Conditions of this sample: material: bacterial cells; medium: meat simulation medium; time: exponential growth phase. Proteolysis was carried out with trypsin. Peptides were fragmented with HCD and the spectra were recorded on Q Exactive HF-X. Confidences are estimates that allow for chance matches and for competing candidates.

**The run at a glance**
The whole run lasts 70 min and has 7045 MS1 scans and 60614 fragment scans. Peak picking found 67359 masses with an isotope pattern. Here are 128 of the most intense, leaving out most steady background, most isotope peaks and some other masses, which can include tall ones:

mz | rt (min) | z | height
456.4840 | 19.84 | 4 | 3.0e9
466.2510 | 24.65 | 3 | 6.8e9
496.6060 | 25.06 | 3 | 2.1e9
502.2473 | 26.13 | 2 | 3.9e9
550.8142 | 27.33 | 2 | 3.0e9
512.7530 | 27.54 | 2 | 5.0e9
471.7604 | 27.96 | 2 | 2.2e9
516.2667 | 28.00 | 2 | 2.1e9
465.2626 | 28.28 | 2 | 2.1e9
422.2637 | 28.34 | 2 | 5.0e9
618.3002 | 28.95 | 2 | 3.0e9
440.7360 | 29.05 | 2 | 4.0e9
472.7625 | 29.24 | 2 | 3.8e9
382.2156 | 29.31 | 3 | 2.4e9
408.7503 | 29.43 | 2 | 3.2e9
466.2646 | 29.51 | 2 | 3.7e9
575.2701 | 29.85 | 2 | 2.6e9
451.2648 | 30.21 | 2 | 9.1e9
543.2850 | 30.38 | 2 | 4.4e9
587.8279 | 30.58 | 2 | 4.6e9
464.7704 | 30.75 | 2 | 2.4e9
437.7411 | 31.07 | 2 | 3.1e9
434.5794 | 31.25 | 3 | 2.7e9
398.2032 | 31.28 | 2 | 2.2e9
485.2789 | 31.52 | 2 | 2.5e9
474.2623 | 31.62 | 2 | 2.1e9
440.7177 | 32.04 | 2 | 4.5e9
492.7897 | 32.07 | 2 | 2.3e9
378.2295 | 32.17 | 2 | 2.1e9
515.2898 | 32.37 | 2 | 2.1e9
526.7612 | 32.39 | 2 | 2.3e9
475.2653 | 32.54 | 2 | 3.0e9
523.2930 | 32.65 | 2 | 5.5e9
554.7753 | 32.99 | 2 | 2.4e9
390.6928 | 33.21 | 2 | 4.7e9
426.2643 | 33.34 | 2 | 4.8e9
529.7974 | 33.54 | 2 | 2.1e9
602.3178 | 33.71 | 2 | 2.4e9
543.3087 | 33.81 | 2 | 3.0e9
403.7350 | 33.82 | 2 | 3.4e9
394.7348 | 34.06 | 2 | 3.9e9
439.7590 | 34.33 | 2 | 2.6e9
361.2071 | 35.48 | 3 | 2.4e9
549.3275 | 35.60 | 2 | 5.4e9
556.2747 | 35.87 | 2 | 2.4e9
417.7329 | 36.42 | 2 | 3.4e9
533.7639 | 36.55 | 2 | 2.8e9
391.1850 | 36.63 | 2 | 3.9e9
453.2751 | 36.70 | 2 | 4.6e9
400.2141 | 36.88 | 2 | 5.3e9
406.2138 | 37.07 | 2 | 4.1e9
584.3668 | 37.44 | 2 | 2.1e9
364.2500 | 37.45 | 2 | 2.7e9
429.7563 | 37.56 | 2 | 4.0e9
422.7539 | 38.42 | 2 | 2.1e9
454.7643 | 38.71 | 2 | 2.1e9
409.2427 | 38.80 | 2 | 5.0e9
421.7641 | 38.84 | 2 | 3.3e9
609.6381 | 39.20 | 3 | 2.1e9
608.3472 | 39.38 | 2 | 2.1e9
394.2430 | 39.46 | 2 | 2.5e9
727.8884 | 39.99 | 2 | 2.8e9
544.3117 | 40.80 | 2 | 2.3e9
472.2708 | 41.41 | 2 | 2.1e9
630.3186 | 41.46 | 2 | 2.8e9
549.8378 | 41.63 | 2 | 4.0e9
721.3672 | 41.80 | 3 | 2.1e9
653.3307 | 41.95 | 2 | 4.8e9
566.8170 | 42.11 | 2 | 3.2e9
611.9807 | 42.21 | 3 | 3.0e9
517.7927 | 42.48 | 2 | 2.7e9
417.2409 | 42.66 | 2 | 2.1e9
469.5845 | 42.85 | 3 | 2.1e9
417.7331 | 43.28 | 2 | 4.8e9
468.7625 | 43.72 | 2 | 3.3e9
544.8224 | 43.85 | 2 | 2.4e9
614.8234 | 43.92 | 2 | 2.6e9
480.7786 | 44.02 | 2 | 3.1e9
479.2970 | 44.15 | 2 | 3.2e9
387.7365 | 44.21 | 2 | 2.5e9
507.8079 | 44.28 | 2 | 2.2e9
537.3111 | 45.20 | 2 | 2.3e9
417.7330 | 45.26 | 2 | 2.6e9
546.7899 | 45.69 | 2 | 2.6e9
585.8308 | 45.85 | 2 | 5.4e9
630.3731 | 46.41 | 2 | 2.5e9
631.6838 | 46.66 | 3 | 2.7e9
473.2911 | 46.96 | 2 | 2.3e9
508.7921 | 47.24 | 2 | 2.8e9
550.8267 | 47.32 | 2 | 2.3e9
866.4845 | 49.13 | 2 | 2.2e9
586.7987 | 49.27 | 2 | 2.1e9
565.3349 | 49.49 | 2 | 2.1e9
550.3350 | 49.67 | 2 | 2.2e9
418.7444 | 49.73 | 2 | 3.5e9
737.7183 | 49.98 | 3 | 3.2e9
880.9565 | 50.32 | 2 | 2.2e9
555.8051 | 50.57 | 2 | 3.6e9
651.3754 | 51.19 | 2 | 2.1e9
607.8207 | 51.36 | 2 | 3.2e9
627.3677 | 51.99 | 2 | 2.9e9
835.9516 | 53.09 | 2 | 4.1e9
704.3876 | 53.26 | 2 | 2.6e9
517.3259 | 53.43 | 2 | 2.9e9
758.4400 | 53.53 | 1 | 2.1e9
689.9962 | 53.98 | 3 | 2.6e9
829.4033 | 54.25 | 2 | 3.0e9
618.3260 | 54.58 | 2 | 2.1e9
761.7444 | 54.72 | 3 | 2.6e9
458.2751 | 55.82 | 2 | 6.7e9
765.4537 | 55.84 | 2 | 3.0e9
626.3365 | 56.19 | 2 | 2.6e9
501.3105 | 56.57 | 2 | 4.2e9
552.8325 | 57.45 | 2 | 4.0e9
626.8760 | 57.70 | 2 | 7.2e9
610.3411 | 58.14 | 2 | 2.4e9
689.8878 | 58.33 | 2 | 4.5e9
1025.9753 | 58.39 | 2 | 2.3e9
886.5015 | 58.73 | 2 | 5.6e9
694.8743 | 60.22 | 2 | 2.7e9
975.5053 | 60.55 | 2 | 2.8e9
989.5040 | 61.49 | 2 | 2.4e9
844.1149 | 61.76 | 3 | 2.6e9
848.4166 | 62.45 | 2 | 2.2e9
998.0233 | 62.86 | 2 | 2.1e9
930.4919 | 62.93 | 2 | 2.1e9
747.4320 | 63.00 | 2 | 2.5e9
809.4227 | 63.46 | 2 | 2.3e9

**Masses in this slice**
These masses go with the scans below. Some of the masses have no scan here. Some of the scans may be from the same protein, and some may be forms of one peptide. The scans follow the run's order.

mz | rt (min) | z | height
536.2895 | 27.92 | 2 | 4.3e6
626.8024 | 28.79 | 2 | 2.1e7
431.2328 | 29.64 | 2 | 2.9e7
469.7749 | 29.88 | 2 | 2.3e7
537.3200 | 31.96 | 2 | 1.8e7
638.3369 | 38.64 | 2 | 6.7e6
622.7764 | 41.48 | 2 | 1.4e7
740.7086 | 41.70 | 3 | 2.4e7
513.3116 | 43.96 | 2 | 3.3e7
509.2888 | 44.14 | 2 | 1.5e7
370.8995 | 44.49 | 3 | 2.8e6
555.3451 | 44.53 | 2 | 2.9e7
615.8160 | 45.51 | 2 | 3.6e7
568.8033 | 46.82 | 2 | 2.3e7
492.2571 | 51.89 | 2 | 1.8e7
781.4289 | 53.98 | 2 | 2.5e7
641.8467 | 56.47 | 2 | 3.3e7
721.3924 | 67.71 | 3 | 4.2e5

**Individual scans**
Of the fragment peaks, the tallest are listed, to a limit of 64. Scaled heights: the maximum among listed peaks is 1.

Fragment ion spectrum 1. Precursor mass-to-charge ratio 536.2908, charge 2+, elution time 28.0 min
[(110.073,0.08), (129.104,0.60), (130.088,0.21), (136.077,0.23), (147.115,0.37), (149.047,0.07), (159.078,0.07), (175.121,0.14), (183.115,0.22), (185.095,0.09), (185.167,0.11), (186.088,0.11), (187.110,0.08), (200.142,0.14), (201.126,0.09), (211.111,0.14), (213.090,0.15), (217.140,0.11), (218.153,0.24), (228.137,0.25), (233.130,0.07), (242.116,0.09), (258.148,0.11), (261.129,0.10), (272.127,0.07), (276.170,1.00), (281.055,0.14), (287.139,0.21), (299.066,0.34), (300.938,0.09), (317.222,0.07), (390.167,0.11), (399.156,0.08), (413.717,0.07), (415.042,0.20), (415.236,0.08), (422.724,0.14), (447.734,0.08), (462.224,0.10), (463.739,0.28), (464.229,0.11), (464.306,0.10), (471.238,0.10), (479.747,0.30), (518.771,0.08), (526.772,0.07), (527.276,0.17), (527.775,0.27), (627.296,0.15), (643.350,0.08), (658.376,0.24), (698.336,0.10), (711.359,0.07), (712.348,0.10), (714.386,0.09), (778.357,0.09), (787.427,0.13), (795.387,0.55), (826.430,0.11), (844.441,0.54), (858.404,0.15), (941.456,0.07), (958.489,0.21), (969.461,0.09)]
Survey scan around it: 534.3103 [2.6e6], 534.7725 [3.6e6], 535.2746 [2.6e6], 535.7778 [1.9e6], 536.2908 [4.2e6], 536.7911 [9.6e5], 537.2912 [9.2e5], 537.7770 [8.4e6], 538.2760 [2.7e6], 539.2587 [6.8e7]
Putative peptide: LNGEGHFVAK
Reliability: 0.99
Fragment assignments: imm H (110.073), y1-H2O (129.104), y1-NH3 (130.088), y1 (147.115), a2 (200.142), y2-NH3 (201.126), b2-NH3 (211.111), y2 (218.153), b2 (228.137), y3 (317.222), y8-H2O++ (413.717), y8++ (422.724), y9-NH3++ (471.238), y9++ (479.747), precursor-NH3++ (527.775), y6 (658.376), y7 (787.427), y8-H2O (826.430), y8 (844.441), y9-NH3 (941.456), y9 (958.489)

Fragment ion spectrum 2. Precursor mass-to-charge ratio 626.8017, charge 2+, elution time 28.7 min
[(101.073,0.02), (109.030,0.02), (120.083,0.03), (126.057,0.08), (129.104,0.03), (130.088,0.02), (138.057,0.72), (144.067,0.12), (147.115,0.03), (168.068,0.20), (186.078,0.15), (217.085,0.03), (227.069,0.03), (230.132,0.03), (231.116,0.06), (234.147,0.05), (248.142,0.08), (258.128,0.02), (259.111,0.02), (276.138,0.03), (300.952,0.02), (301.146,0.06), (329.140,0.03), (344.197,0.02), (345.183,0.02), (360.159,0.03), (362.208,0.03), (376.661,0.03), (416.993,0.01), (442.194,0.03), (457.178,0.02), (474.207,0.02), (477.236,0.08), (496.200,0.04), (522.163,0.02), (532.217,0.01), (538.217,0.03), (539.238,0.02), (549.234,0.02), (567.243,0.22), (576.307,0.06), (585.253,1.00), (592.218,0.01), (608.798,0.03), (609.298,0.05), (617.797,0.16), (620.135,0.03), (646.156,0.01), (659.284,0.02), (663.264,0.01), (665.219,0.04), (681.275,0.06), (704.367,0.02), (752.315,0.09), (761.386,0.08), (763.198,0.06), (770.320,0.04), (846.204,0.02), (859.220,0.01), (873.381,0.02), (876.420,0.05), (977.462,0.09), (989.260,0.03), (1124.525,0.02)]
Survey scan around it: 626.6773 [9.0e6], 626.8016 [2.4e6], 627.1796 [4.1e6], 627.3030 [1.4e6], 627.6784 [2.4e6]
Putative peptide: QFTDGQVDQSK
Reliability: 0.99
Fragment assignments: a1 (101.073), imm F (120.083), y1-H2O (129.104), y1-NH3 (130.088), y1 (147.115), y2 (234.147), a2 (248.142), b2-H2O (258.128), b2-NH3 (259.111), b2 (276.138), y3-H2O (344.197), y3-NH3 (345.183), b3-NH3 (360.159), y3 (362.208), b4-H2O (474.207), y4 (477.236), b5-NH3 (532.217), b5 (549.234), y5 (576.307), precursor-H2O++ (617.797), b6-H2O (659.284), y6 (704.367), y7 (761.386), b8-H2O (873.381), y8 (876.420), y9 (977.462), y10 (1124.525)

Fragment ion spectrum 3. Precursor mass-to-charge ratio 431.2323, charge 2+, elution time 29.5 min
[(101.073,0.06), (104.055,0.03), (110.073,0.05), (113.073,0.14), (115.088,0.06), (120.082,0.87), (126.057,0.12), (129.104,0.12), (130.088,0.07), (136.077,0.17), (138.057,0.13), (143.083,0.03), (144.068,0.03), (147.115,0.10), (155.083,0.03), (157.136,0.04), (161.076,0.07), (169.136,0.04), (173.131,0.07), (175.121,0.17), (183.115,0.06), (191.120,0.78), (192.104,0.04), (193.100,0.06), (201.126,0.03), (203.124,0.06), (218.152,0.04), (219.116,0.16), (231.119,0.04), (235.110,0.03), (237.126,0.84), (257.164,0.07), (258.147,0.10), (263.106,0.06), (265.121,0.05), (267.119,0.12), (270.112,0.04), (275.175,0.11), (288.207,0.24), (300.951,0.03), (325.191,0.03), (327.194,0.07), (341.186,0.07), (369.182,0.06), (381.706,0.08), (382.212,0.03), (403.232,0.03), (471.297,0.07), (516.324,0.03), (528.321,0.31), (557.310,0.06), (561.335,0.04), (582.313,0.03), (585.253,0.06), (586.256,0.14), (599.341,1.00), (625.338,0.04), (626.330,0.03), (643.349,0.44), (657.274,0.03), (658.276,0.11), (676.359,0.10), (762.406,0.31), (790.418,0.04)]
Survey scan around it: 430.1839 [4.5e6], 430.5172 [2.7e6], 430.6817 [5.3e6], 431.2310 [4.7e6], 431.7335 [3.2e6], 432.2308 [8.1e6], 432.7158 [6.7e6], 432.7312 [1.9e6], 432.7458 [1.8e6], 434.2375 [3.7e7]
Putative peptide: AFDGPVQK
Reliability: 0.99
Fragment assignments: imm Q (101.073), imm F (120.082), y1-H2O (129.104), y1-NH3 (130.088), y1 (147.115), a2 (191.120), b2 (219.116), y2-H2O (257.164), y2-NH3 (258.147), int DGP (270.112), y2 (275.175), int PVQ (325.191), int DGPV (369.182), int GPVQ (382.212), y4 (471.297), y5 (528.321), y6-H2O (625.338), y6 (643.349), y7 (790.418)

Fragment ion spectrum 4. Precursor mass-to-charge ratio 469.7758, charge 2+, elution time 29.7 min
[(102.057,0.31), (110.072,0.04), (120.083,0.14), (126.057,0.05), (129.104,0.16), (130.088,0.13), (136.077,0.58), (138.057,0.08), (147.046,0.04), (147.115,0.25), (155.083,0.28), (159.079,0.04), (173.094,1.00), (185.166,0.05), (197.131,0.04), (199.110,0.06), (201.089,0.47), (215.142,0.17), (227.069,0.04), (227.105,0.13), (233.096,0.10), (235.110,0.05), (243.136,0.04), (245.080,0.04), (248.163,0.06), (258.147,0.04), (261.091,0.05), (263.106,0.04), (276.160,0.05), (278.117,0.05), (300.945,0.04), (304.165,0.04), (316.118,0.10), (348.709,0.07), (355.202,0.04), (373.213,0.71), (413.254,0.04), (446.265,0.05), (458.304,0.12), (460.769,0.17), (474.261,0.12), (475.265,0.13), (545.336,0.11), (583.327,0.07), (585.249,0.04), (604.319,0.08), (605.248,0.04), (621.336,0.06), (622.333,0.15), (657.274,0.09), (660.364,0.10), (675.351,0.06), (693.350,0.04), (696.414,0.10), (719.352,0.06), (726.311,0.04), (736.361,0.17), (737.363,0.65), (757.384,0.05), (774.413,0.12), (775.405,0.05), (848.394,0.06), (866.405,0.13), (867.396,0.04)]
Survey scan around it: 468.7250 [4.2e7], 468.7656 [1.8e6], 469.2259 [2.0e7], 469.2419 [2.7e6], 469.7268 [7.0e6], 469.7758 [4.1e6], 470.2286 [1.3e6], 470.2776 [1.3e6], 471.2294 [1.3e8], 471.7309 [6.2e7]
Putative peptide: EILHEAVK
Reliability: 0.99
Fragment assignments: a1 (102.057), imm H (110.072), y1-H2O (129.104), y1-NH3 (130.088), y1 (147.115), a2 (215.142), b2 (243.136), y6++ (348.709), y4 (446.265), precursor-H2O++ (460.769), b4-H2O (475.265), y5 (583.327), b5-H2O (604.319), b5 (622.333), b6-H2O (675.351), y6 (696.414), b7-H2O (774.413)

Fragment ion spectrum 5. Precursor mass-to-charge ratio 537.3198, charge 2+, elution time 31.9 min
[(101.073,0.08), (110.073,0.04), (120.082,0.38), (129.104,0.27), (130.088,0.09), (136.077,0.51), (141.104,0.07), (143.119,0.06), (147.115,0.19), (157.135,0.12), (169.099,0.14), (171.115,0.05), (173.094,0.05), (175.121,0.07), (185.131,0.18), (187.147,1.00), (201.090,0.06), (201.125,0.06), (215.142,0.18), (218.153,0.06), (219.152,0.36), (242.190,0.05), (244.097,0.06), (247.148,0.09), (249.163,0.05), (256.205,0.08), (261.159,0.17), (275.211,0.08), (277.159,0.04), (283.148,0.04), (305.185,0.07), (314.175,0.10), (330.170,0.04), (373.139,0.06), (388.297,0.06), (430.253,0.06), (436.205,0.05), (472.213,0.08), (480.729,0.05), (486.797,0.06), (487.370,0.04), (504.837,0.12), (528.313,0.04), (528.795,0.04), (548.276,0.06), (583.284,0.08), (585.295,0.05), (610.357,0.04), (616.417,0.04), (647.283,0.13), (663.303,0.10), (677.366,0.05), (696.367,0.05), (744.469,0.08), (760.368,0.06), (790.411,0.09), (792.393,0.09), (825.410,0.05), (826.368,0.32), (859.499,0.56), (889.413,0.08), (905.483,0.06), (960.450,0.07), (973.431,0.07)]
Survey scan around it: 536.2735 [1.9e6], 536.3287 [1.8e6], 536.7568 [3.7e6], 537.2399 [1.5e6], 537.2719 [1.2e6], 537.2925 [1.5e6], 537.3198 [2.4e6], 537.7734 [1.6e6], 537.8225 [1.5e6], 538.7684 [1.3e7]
Putative peptide: TIDQEVLKK
Reliability: 0.99
Fragment assignments: imm Q (101.073), y1-H2O (129.104), y1-NH3 (130.088), y1 (147.115), a2 (187.147), b2 (215.142), y2 (275.211), b3 (330.170), int DQE (373.139), y3 (388.297), y7++ (430.253), int DQEV (472.213), y8++ (486.797), y4 (487.370), precursor-H2O++ (528.313), y6 (744.469), y7 (859.499)
Probably mixed in: VFYDNESAK, 2+, precursor 536.76. Ions: y2 (218.153), b2 (247.148), y3 (305.185), y5 (548.276), y6 (663.303), y7 (826.368)

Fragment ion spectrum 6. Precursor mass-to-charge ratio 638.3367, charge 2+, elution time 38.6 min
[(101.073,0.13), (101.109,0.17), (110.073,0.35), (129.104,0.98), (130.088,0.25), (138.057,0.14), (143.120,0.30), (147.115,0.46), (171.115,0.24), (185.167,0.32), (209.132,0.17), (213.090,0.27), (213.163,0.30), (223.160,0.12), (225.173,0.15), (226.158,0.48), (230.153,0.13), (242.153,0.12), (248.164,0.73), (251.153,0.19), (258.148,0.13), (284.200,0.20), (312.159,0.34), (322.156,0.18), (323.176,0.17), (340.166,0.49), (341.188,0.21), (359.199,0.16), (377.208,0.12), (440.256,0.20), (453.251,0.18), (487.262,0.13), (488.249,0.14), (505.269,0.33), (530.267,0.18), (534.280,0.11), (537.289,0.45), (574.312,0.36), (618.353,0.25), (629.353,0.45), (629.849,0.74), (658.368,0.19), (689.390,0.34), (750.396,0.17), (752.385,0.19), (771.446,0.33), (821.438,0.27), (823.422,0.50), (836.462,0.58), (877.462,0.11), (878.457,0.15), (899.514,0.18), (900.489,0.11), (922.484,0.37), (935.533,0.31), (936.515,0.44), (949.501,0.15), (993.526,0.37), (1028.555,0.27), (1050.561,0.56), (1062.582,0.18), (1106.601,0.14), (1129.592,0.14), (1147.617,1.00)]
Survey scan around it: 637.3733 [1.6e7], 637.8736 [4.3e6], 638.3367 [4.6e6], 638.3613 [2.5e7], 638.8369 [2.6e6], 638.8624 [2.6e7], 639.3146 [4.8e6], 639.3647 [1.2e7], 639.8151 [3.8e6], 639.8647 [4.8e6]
Putative peptide: TTHLAAFMQQK
Reliability: 0.99
Fragment assignments: imm Q (101.073), imm K (101.109), imm H (110.073), y1-H2O (129.104), y1-NH3 (130.088), y1 (147.115), y2-NH3 (258.148), b3-H2O (322.156), b3 (340.166), b4 (453.251), y4 (534.280), y9++ (537.289), y6 (752.385), y7 (823.422), y8 (936.515)
Probably mixed in: AVIATAQQYGVR, 2+, precursor 638.86. Ions: b2 (171.115), b3 (284.200), y6 (750.396), y7 (821.438), y8 (922.484), y9 (993.526)

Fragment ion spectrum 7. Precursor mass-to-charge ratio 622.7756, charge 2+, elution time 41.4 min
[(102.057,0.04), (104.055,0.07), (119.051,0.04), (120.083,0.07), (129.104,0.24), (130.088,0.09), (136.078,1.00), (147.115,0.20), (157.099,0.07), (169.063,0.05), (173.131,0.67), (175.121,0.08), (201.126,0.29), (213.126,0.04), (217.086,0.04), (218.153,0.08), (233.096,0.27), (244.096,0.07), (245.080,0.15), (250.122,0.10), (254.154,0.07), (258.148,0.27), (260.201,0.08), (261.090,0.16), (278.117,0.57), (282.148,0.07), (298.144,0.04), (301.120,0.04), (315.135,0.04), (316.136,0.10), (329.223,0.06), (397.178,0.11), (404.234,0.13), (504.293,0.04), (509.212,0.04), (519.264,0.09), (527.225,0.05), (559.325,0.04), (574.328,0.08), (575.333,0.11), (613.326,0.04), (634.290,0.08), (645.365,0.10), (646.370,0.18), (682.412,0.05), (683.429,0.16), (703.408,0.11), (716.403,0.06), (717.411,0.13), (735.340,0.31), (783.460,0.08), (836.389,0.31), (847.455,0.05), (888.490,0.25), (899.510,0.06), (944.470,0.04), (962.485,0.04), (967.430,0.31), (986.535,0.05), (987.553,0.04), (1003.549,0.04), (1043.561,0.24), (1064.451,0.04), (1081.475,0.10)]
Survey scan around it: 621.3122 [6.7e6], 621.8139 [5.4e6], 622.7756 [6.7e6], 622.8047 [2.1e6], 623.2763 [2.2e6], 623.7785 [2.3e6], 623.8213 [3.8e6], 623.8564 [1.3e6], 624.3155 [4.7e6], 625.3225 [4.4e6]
Putative peptide: YNMTTDDWAK
Reliability: 0.99
Fragment assignments: imm M (104.055), y1-H2O (129.104), y1-NH3 (130.088), imm Y (136.078), y1 (147.115), y2-NH3 (201.126), int TD (217.086), y2 (218.153), a2 (250.122), b2-NH3 (261.090), b2 (278.117), y3 (404.234), y4 (519.264), y5 (634.290), y6 (735.340), y7 (836.389), y8 (967.430), y9-NH3 (1064.451), y9 (1081.475)

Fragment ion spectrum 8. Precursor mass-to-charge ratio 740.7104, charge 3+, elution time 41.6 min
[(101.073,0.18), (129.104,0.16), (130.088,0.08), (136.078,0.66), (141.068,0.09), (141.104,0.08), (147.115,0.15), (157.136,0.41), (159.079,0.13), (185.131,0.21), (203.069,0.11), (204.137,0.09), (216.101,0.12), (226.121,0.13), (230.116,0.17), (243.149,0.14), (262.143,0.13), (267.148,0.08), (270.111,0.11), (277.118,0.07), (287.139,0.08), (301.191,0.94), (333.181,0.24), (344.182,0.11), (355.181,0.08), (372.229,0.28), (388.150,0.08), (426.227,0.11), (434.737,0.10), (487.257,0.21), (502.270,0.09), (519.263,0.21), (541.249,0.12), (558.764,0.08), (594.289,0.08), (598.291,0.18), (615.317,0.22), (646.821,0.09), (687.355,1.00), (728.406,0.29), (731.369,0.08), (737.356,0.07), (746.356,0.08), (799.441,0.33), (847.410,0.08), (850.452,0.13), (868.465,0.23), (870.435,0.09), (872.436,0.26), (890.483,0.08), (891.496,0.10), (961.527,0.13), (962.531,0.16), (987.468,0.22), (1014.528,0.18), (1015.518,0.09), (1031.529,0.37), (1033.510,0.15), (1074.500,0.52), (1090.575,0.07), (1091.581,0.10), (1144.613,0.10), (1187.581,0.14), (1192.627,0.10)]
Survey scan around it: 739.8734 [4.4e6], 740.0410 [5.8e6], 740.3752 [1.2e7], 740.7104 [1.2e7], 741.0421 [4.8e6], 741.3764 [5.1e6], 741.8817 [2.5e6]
Putative peptide: AINKPQDTYISDGQPAWADK via the M+2 peak
Reliability: 0.99
Fragment assignments: imm Q (101.073), y1-H2O (129.104), y1-NH3 (130.088), imm Y (136.078), y1 (147.115), a2 (157.136), b2 (185.131), int SD (203.069), int PQ (226.121), int NK (243.149), y2 (262.143), y5-NH3++ (287.139), y3 (333.181), y6++ (344.182), int PAW (355.181), int SDGQ (388.150), b8-NH3++ (426.227), b8++ (434.737), y4 (519.263), int PAWAD (541.249), y6 (687.355), b8-H2O (850.452), b8 (868.465), y8 (872.436), y9 (987.468), b9 (1031.529), y10 (1074.500), b10 (1144.613), y11 (1187.581)

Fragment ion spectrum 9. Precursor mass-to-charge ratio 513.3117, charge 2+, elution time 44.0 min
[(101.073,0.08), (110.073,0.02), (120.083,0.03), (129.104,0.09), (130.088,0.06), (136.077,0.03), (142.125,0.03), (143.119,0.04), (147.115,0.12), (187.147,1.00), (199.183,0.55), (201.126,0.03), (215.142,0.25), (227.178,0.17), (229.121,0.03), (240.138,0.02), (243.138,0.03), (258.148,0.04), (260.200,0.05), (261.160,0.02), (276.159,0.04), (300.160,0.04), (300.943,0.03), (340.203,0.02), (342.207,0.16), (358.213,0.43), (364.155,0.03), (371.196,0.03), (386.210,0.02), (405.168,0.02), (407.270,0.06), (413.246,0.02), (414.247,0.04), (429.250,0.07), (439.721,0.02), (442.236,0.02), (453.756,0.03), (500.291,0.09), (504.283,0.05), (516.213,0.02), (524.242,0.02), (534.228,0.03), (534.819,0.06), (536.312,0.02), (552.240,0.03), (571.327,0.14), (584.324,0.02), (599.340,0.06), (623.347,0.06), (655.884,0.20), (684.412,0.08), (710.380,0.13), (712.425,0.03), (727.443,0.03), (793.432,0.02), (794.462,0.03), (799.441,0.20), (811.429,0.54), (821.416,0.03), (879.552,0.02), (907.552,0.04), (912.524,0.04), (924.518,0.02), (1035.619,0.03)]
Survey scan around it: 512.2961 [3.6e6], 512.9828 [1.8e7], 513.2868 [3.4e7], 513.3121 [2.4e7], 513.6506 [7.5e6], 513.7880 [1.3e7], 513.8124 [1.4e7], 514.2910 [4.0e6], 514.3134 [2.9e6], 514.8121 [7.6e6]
Putative peptide: ILDLAAAPGGK
Reliability: 0.99
Fragment assignments: y1-H2O (129.104), y1-NH3 (130.088), y1 (147.115), a2 (199.183), b2 (227.178), int AAP (240.138), y3 (261.160), int DLA (300.160), y4-H2O (340.203), b3 (342.207), y4 (358.213), int DLAA (371.196), int LDLA (413.246), y5 (429.250), y6 (500.291), y7 (571.327), y8 (684.412), y9 (799.441), y10 (912.524)
Probably mixed in: TLTSSEFLK, 2+, precursor 513.29. Ions: b2 (215.142), y2 (260.200), y3 (407.270), y4 (536.312), y5 (623.347), y6 (710.380), y7 (811.429), y8 (924.518)

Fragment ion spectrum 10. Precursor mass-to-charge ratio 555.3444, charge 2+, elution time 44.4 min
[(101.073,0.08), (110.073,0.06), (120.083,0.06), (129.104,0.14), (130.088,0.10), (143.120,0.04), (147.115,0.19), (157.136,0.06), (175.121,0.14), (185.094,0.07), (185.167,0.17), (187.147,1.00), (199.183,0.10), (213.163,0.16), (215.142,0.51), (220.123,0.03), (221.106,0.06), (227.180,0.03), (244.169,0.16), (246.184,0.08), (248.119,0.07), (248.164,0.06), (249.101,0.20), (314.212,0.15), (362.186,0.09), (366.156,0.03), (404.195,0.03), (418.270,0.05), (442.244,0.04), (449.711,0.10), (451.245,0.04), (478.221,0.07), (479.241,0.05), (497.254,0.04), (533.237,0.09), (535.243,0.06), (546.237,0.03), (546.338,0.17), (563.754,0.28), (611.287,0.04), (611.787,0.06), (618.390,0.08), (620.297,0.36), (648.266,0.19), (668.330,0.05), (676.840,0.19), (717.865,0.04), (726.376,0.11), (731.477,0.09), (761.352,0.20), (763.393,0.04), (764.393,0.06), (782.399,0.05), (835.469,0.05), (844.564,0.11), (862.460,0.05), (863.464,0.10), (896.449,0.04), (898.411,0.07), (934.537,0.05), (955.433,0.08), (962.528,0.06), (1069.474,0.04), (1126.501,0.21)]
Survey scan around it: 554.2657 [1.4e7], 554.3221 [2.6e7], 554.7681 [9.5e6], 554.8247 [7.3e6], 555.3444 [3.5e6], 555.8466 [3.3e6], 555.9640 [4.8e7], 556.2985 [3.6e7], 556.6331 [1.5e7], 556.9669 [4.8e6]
Putative peptide: QHLLSLGLTK
Reliability: 0.99
Fragment assignments: a1 (101.073), imm H (110.073), y1-H2O (129.104), y1-NH3 (130.088), y1 (147.115), b2-H2O (248.119), y2 (248.164), b2-NH3 (249.101), b3-NH3 (362.186), y4 (418.270), precursor-H2O++ (546.338), y6 (618.390), y7 (731.477), y8 (844.564)
Probably mixed in: TLVLIGNGHIDENDR, 3+, precursor 555.96. Ions: y1 (175.121), b2 (215.142), b3 (314.212), y3 (404.195), y4 (533.237), y5 (648.266), y6 (761.352), y7 (898.411), y8 (955.433), y9 (1069.474), y10 (1126.501)

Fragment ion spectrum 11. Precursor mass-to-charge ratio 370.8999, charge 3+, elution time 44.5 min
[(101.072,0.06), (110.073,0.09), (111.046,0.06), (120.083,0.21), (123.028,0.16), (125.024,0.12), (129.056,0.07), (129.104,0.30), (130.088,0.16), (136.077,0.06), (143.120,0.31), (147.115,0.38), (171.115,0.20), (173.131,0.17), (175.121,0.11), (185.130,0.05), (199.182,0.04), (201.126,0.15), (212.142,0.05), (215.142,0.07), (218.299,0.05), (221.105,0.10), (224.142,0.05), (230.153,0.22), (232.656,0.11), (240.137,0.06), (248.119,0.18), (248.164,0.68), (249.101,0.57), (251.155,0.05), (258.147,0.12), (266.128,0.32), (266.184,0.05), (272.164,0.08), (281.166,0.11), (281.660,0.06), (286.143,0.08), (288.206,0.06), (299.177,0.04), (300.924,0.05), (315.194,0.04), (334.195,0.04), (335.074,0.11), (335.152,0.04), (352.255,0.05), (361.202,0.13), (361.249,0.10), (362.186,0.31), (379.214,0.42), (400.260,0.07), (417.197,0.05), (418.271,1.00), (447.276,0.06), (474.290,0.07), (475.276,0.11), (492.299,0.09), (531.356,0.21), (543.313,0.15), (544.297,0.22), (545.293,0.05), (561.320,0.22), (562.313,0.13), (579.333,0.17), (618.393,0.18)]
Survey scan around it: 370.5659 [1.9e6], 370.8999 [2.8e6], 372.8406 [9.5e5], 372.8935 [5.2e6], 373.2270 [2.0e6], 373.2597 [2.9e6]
Putative peptide: QHLLSLGLTK via the M+1 peak
Reliability: 0.99
Fragment assignments: a1 (101.072), imm H (110.073), y1-H2O (129.104), y1-NH3 (130.088), int LG-CO (143.120), y1 (147.115), int LG (171.115), y4-NH3++ (201.126), int LT (215.142), y2-H2O (230.153), int SLG-H2O (240.137), b2-H2O (248.119), y2 (248.164), b2-NH3 (249.101), int HL (251.155), int SLG (258.147), b2 (266.128), y5++ (266.184), int GLT (272.164), b5-H2O++ (281.166), b5-NH3++ (281.660), b3-H2O (361.202), y3 (361.249), b3-NH3 (362.186), b3 (379.214), y4-H2O (400.260), y4 (418.271), b4-H2O (474.290), b4-NH3 (475.276), b4 (492.299), y5 (531.356), b5-H2O (561.320), b5 (579.333), y6 (618.393)

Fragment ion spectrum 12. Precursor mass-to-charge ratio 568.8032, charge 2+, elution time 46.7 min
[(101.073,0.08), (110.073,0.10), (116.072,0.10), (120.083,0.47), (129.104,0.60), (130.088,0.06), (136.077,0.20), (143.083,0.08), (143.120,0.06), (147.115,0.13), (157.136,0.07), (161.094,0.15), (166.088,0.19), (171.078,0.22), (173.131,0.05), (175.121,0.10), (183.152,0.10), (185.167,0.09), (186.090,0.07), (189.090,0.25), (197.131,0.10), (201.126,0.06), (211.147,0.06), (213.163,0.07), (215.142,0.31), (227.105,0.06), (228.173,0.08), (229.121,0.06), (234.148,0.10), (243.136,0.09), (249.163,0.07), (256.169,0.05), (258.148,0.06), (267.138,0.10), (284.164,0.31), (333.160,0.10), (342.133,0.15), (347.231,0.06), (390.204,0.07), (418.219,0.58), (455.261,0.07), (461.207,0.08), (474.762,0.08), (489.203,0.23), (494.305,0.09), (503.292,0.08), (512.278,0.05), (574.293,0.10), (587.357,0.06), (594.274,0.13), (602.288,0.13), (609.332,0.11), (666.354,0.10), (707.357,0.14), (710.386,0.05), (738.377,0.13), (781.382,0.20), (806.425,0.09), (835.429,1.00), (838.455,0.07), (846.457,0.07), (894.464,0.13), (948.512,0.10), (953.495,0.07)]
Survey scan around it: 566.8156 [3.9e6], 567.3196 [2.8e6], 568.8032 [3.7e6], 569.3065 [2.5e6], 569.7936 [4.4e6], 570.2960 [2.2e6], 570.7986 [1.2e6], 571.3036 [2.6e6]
Putative peptide: STLPEDFISK
Reliability: 0.99
Fragment assignments: imm F (120.083), y1-H2O (129.104), y1-NH3 (130.088), y1 (147.115), a2 (161.094), b2-H2O (171.078), int IS-CO (173.131), int LP-CO (183.152), b2 (189.090), int TL-H2O (197.131), int IS (201.126), int LP (211.147), int TL (215.142), int PE (227.105), y2 (234.148), b3-H2O (284.164), int PED (342.133), y3 (347.231), y7++ (418.219), y8++ (474.762), int PEDF (489.203), y4 (494.305), int PEDFI (602.288), y5 (609.332), y6 (738.377), y7 (835.429), y8 (948.512)
Probably mixed in: NAFVLGMSSGR, 2+, precursor 569.80. Ions: y1 (175.121), b2 (186.090), b3 (333.160), y6 (594.274), y7 (707.357), y8 (806.425), y9 (953.495)

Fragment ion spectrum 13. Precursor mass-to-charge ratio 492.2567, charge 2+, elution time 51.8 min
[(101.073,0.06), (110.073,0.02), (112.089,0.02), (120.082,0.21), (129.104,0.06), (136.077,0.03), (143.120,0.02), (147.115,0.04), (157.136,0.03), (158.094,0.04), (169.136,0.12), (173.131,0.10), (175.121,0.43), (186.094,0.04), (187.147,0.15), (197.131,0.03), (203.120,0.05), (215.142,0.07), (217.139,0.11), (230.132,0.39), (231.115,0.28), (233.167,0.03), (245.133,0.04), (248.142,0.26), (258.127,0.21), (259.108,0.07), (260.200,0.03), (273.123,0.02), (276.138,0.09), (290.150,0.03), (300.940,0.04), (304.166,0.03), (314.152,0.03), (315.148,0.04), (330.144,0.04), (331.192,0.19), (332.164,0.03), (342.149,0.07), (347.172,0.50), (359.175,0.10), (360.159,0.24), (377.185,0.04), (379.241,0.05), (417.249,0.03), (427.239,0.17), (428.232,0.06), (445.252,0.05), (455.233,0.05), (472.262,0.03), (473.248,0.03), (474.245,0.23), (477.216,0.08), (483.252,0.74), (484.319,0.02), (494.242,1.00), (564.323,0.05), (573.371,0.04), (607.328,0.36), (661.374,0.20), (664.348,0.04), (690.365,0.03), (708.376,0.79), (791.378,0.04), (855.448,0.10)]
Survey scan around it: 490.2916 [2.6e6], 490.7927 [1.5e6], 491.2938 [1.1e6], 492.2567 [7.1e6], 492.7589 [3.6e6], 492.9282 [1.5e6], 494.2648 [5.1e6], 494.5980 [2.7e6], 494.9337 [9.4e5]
Putative peptide: QFTLFGDR
Reliability: 0.99
Fragment assignments: a1 (101.073), imm R-NH3 (112.089), imm F (120.082), y1-NH3 (158.094), y1 (175.121), int TL-CO (187.147), int TL-H2O (197.131), int TL (215.142), a2 (248.142), b2-H2O (258.127), b2-NH3 (259.108), y2-NH3 (273.123), b2 (276.138), y2 (290.150), y5++ (304.166), y3-NH3 (330.144), y3 (347.172), b3-H2O (359.175), b3-NH3 (360.159), b3 (377.185), b4-H2O (472.262), b4-NH3 (473.248), y4-NH3 (477.216), precursor-H2O++ (483.252), y4 (494.242), y5 (607.328), y6-H2O (690.365), y6 (708.376), b7-H2O (791.378), y7 (855.448)

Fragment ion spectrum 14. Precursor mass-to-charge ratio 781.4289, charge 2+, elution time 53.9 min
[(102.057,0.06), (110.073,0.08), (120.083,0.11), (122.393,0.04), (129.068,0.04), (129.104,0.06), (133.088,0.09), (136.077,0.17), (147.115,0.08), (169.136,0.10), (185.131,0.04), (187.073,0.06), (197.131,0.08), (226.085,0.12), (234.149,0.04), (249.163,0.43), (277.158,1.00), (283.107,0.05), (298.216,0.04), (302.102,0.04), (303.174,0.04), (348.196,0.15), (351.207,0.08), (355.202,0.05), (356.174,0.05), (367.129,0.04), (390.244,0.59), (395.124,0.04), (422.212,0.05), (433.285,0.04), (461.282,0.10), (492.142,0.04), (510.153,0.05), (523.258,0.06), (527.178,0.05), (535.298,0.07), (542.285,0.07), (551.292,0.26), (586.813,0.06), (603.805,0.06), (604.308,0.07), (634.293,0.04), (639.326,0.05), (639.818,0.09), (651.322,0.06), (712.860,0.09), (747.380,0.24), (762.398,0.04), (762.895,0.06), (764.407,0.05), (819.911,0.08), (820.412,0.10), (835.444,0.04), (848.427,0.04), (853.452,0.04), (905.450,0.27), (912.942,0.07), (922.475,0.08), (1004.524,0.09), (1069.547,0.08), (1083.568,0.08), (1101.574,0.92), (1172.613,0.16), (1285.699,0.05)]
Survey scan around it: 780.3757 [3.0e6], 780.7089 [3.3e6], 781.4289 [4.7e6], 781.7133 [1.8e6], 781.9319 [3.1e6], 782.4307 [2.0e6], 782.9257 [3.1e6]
Putative peptide: LYLAPVGTPDISGMK
Reliability: 0.99
Fragment assignments: y1-H2O (129.104), imm Y (136.077), y1 (147.115), int PV-CO (169.136), int LA (185.131), int PV (197.131), a2 (249.163), b2 (277.158), int YLA (348.196), int PVGT (355.202), b3 (390.244), y4 (422.212), a4 (433.285), b4 (461.282), y5 (535.298), y11-H2O++ (542.285), y11++ (551.292), y12++ (586.813), y7 (747.380), y8 (848.427), y9 (905.450), y10 (1004.524), y11-H2O (1083.568), y11 (1101.574), y12 (1172.613), y13 (1285.699)

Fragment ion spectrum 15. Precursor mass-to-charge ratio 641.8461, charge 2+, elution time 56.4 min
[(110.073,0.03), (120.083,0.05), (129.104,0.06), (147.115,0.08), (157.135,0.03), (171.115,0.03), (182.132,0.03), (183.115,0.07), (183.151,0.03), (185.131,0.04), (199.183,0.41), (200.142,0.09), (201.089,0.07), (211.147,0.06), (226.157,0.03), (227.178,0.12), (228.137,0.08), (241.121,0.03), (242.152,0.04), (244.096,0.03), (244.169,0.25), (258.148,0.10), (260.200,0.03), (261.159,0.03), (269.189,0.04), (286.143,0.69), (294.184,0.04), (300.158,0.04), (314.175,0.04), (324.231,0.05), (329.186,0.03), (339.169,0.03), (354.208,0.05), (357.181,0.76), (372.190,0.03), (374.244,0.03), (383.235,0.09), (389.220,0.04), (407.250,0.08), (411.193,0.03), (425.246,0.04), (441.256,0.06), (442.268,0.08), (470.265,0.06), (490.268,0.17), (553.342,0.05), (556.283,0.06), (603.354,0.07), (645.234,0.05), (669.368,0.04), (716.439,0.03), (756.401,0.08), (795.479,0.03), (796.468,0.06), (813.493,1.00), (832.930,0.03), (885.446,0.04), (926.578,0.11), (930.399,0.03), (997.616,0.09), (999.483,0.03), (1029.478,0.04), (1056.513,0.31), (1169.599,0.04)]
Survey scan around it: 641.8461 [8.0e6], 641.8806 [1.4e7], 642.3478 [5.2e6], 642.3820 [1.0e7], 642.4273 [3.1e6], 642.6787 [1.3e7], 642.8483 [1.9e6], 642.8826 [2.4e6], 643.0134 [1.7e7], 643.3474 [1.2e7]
Putative peptide: LLGNESIDFFK
Reliability: 0.99
Fragment assignments: imm F (120.083), y1-H2O (129.104), y1 (147.115), a2 (199.183), b2 (227.178), y2 (294.184), y3 (441.256), y4 (556.283), y5 (669.368), y6 (756.401), y7 (885.446), y8 (999.483), y9 (1056.513), y10 (1169.599)
Probably mixed in: DGLAIPLITQNK, 2+, precursor 641.88. Ions: y2 (261.159), b3 (286.143), b4 (357.181), y3 (389.220), b5 (470.265), y4 (490.268), y5 (603.354), y6 (716.439), y7 (813.493), y8 (926.578), y9 (997.616)

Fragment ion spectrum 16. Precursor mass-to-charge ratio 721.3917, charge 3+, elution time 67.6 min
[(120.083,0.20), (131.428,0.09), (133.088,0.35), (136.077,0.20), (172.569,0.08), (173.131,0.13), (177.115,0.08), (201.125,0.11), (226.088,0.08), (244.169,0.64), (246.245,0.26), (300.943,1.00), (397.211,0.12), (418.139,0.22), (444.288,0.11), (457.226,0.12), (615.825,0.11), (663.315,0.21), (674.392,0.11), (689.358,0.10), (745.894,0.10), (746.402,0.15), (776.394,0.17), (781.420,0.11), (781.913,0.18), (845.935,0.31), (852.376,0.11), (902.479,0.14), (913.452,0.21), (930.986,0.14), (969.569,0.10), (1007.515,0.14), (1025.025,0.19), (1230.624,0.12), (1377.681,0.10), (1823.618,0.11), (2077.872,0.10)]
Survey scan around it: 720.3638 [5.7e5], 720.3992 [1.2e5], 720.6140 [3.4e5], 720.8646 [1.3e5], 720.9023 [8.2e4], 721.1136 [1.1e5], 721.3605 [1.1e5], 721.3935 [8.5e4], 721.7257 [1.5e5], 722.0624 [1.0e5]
Putative peptide: ISTGIEALFGFLHLSGQSER
Reliability: 0.99
Fragment assignments: imm F (120.083), a2 (173.131), b2 (201.125), y8++ (457.226), y11++ (615.825), y6 (663.315), y12++ (689.358), y13++ (745.894), y13++ M+1 (746.402), y7 (776.394), y14++ (781.420), y15++ (845.935), y16++ (902.479), y8 (913.452), y17++ (930.986), y19++ (1025.025), y11 (1230.624), y12 (1377.681)

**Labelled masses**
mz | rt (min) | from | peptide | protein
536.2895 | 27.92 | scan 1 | LNGEGHFVAK | tRNA and rRNA cytosine-C5-methylases (A0ABM9UYB3)
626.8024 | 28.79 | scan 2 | QFTDGQVDQSK | tRNA and rRNA cytosine-C5-methylases (A0ABM9UYB3)
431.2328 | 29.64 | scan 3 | AFDGPVQK | tRNA and rRNA cytosine-C5-methylases (A0ABM9UYB3)
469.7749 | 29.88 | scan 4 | EILHEAVK | tRNA and rRNA cytosine-C5-methylases (A0ABM9UYB3)
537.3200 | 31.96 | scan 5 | TIDQEVLKK | tRNA and rRNA cytosine-C5-methylases (A0ABM9UYB3)
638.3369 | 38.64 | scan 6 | TTHLAAFMQQK | tRNA and rRNA cytosine-C5-methylases (A0ABM9UYB3)
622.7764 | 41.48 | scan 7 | YNMTTDDWAK | tRNA and rRNA cytosine-C5-methylases (A0ABM9UYB3)
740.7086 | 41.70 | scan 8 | AINKPQDTYISDGQPAWADK via the M+2 peak | tRNA and rRNA cytosine-C5-methylases (A0ABM9UYB3)
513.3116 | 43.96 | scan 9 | ILDLAAAPGGK | tRNA and rRNA cytosine-C5-methylases (A0ABM9UYB3)
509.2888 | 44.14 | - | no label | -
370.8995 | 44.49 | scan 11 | QHLLSLGLTK via the M+1 peak | mrnC
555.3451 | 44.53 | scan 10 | QHLLSLGLTK | mrnC
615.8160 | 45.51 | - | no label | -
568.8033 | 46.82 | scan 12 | STLPEDFISK | tRNA and rRNA cytosine-C5-methylases (A0ABM9UYB3)
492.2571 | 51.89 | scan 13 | QFTLFGDR | tRNA and rRNA cytosine-C5-methylases (A0ABM9UYB3)
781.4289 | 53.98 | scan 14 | LYLAPVGTPDISGMK | tRNA and rRNA cytosine-C5-methylases (A0ABM9UYB3)
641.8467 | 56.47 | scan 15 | LLGNESIDFFK | tRNA and rRNA cytosine-C5-methylases (A0ABM9UYB3)
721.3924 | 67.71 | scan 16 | ISTGIEALFGFLHLSGQSER | mrnC

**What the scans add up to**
- Scans 1, 2, 3, 4, 5, 6, 7, 8, 9, 12, 13, 14 and 15: 13 peptides of tRNA and rRNA cytosine-C5-methylases (C122C_1801, A0ABM9UYB3). These scans cover residues 2-11, 15-33, 100-121, 206-213, 251-290, 299-308, 355-377 and 412-421 of its 485 residues.
- Scans 10, 11 and 16: 2 peptides of Mini-ribonuclease 3 (mrnC, A0ABM9V9T3). These scans cover residues 37-46 and 106-125 of its 144 residues.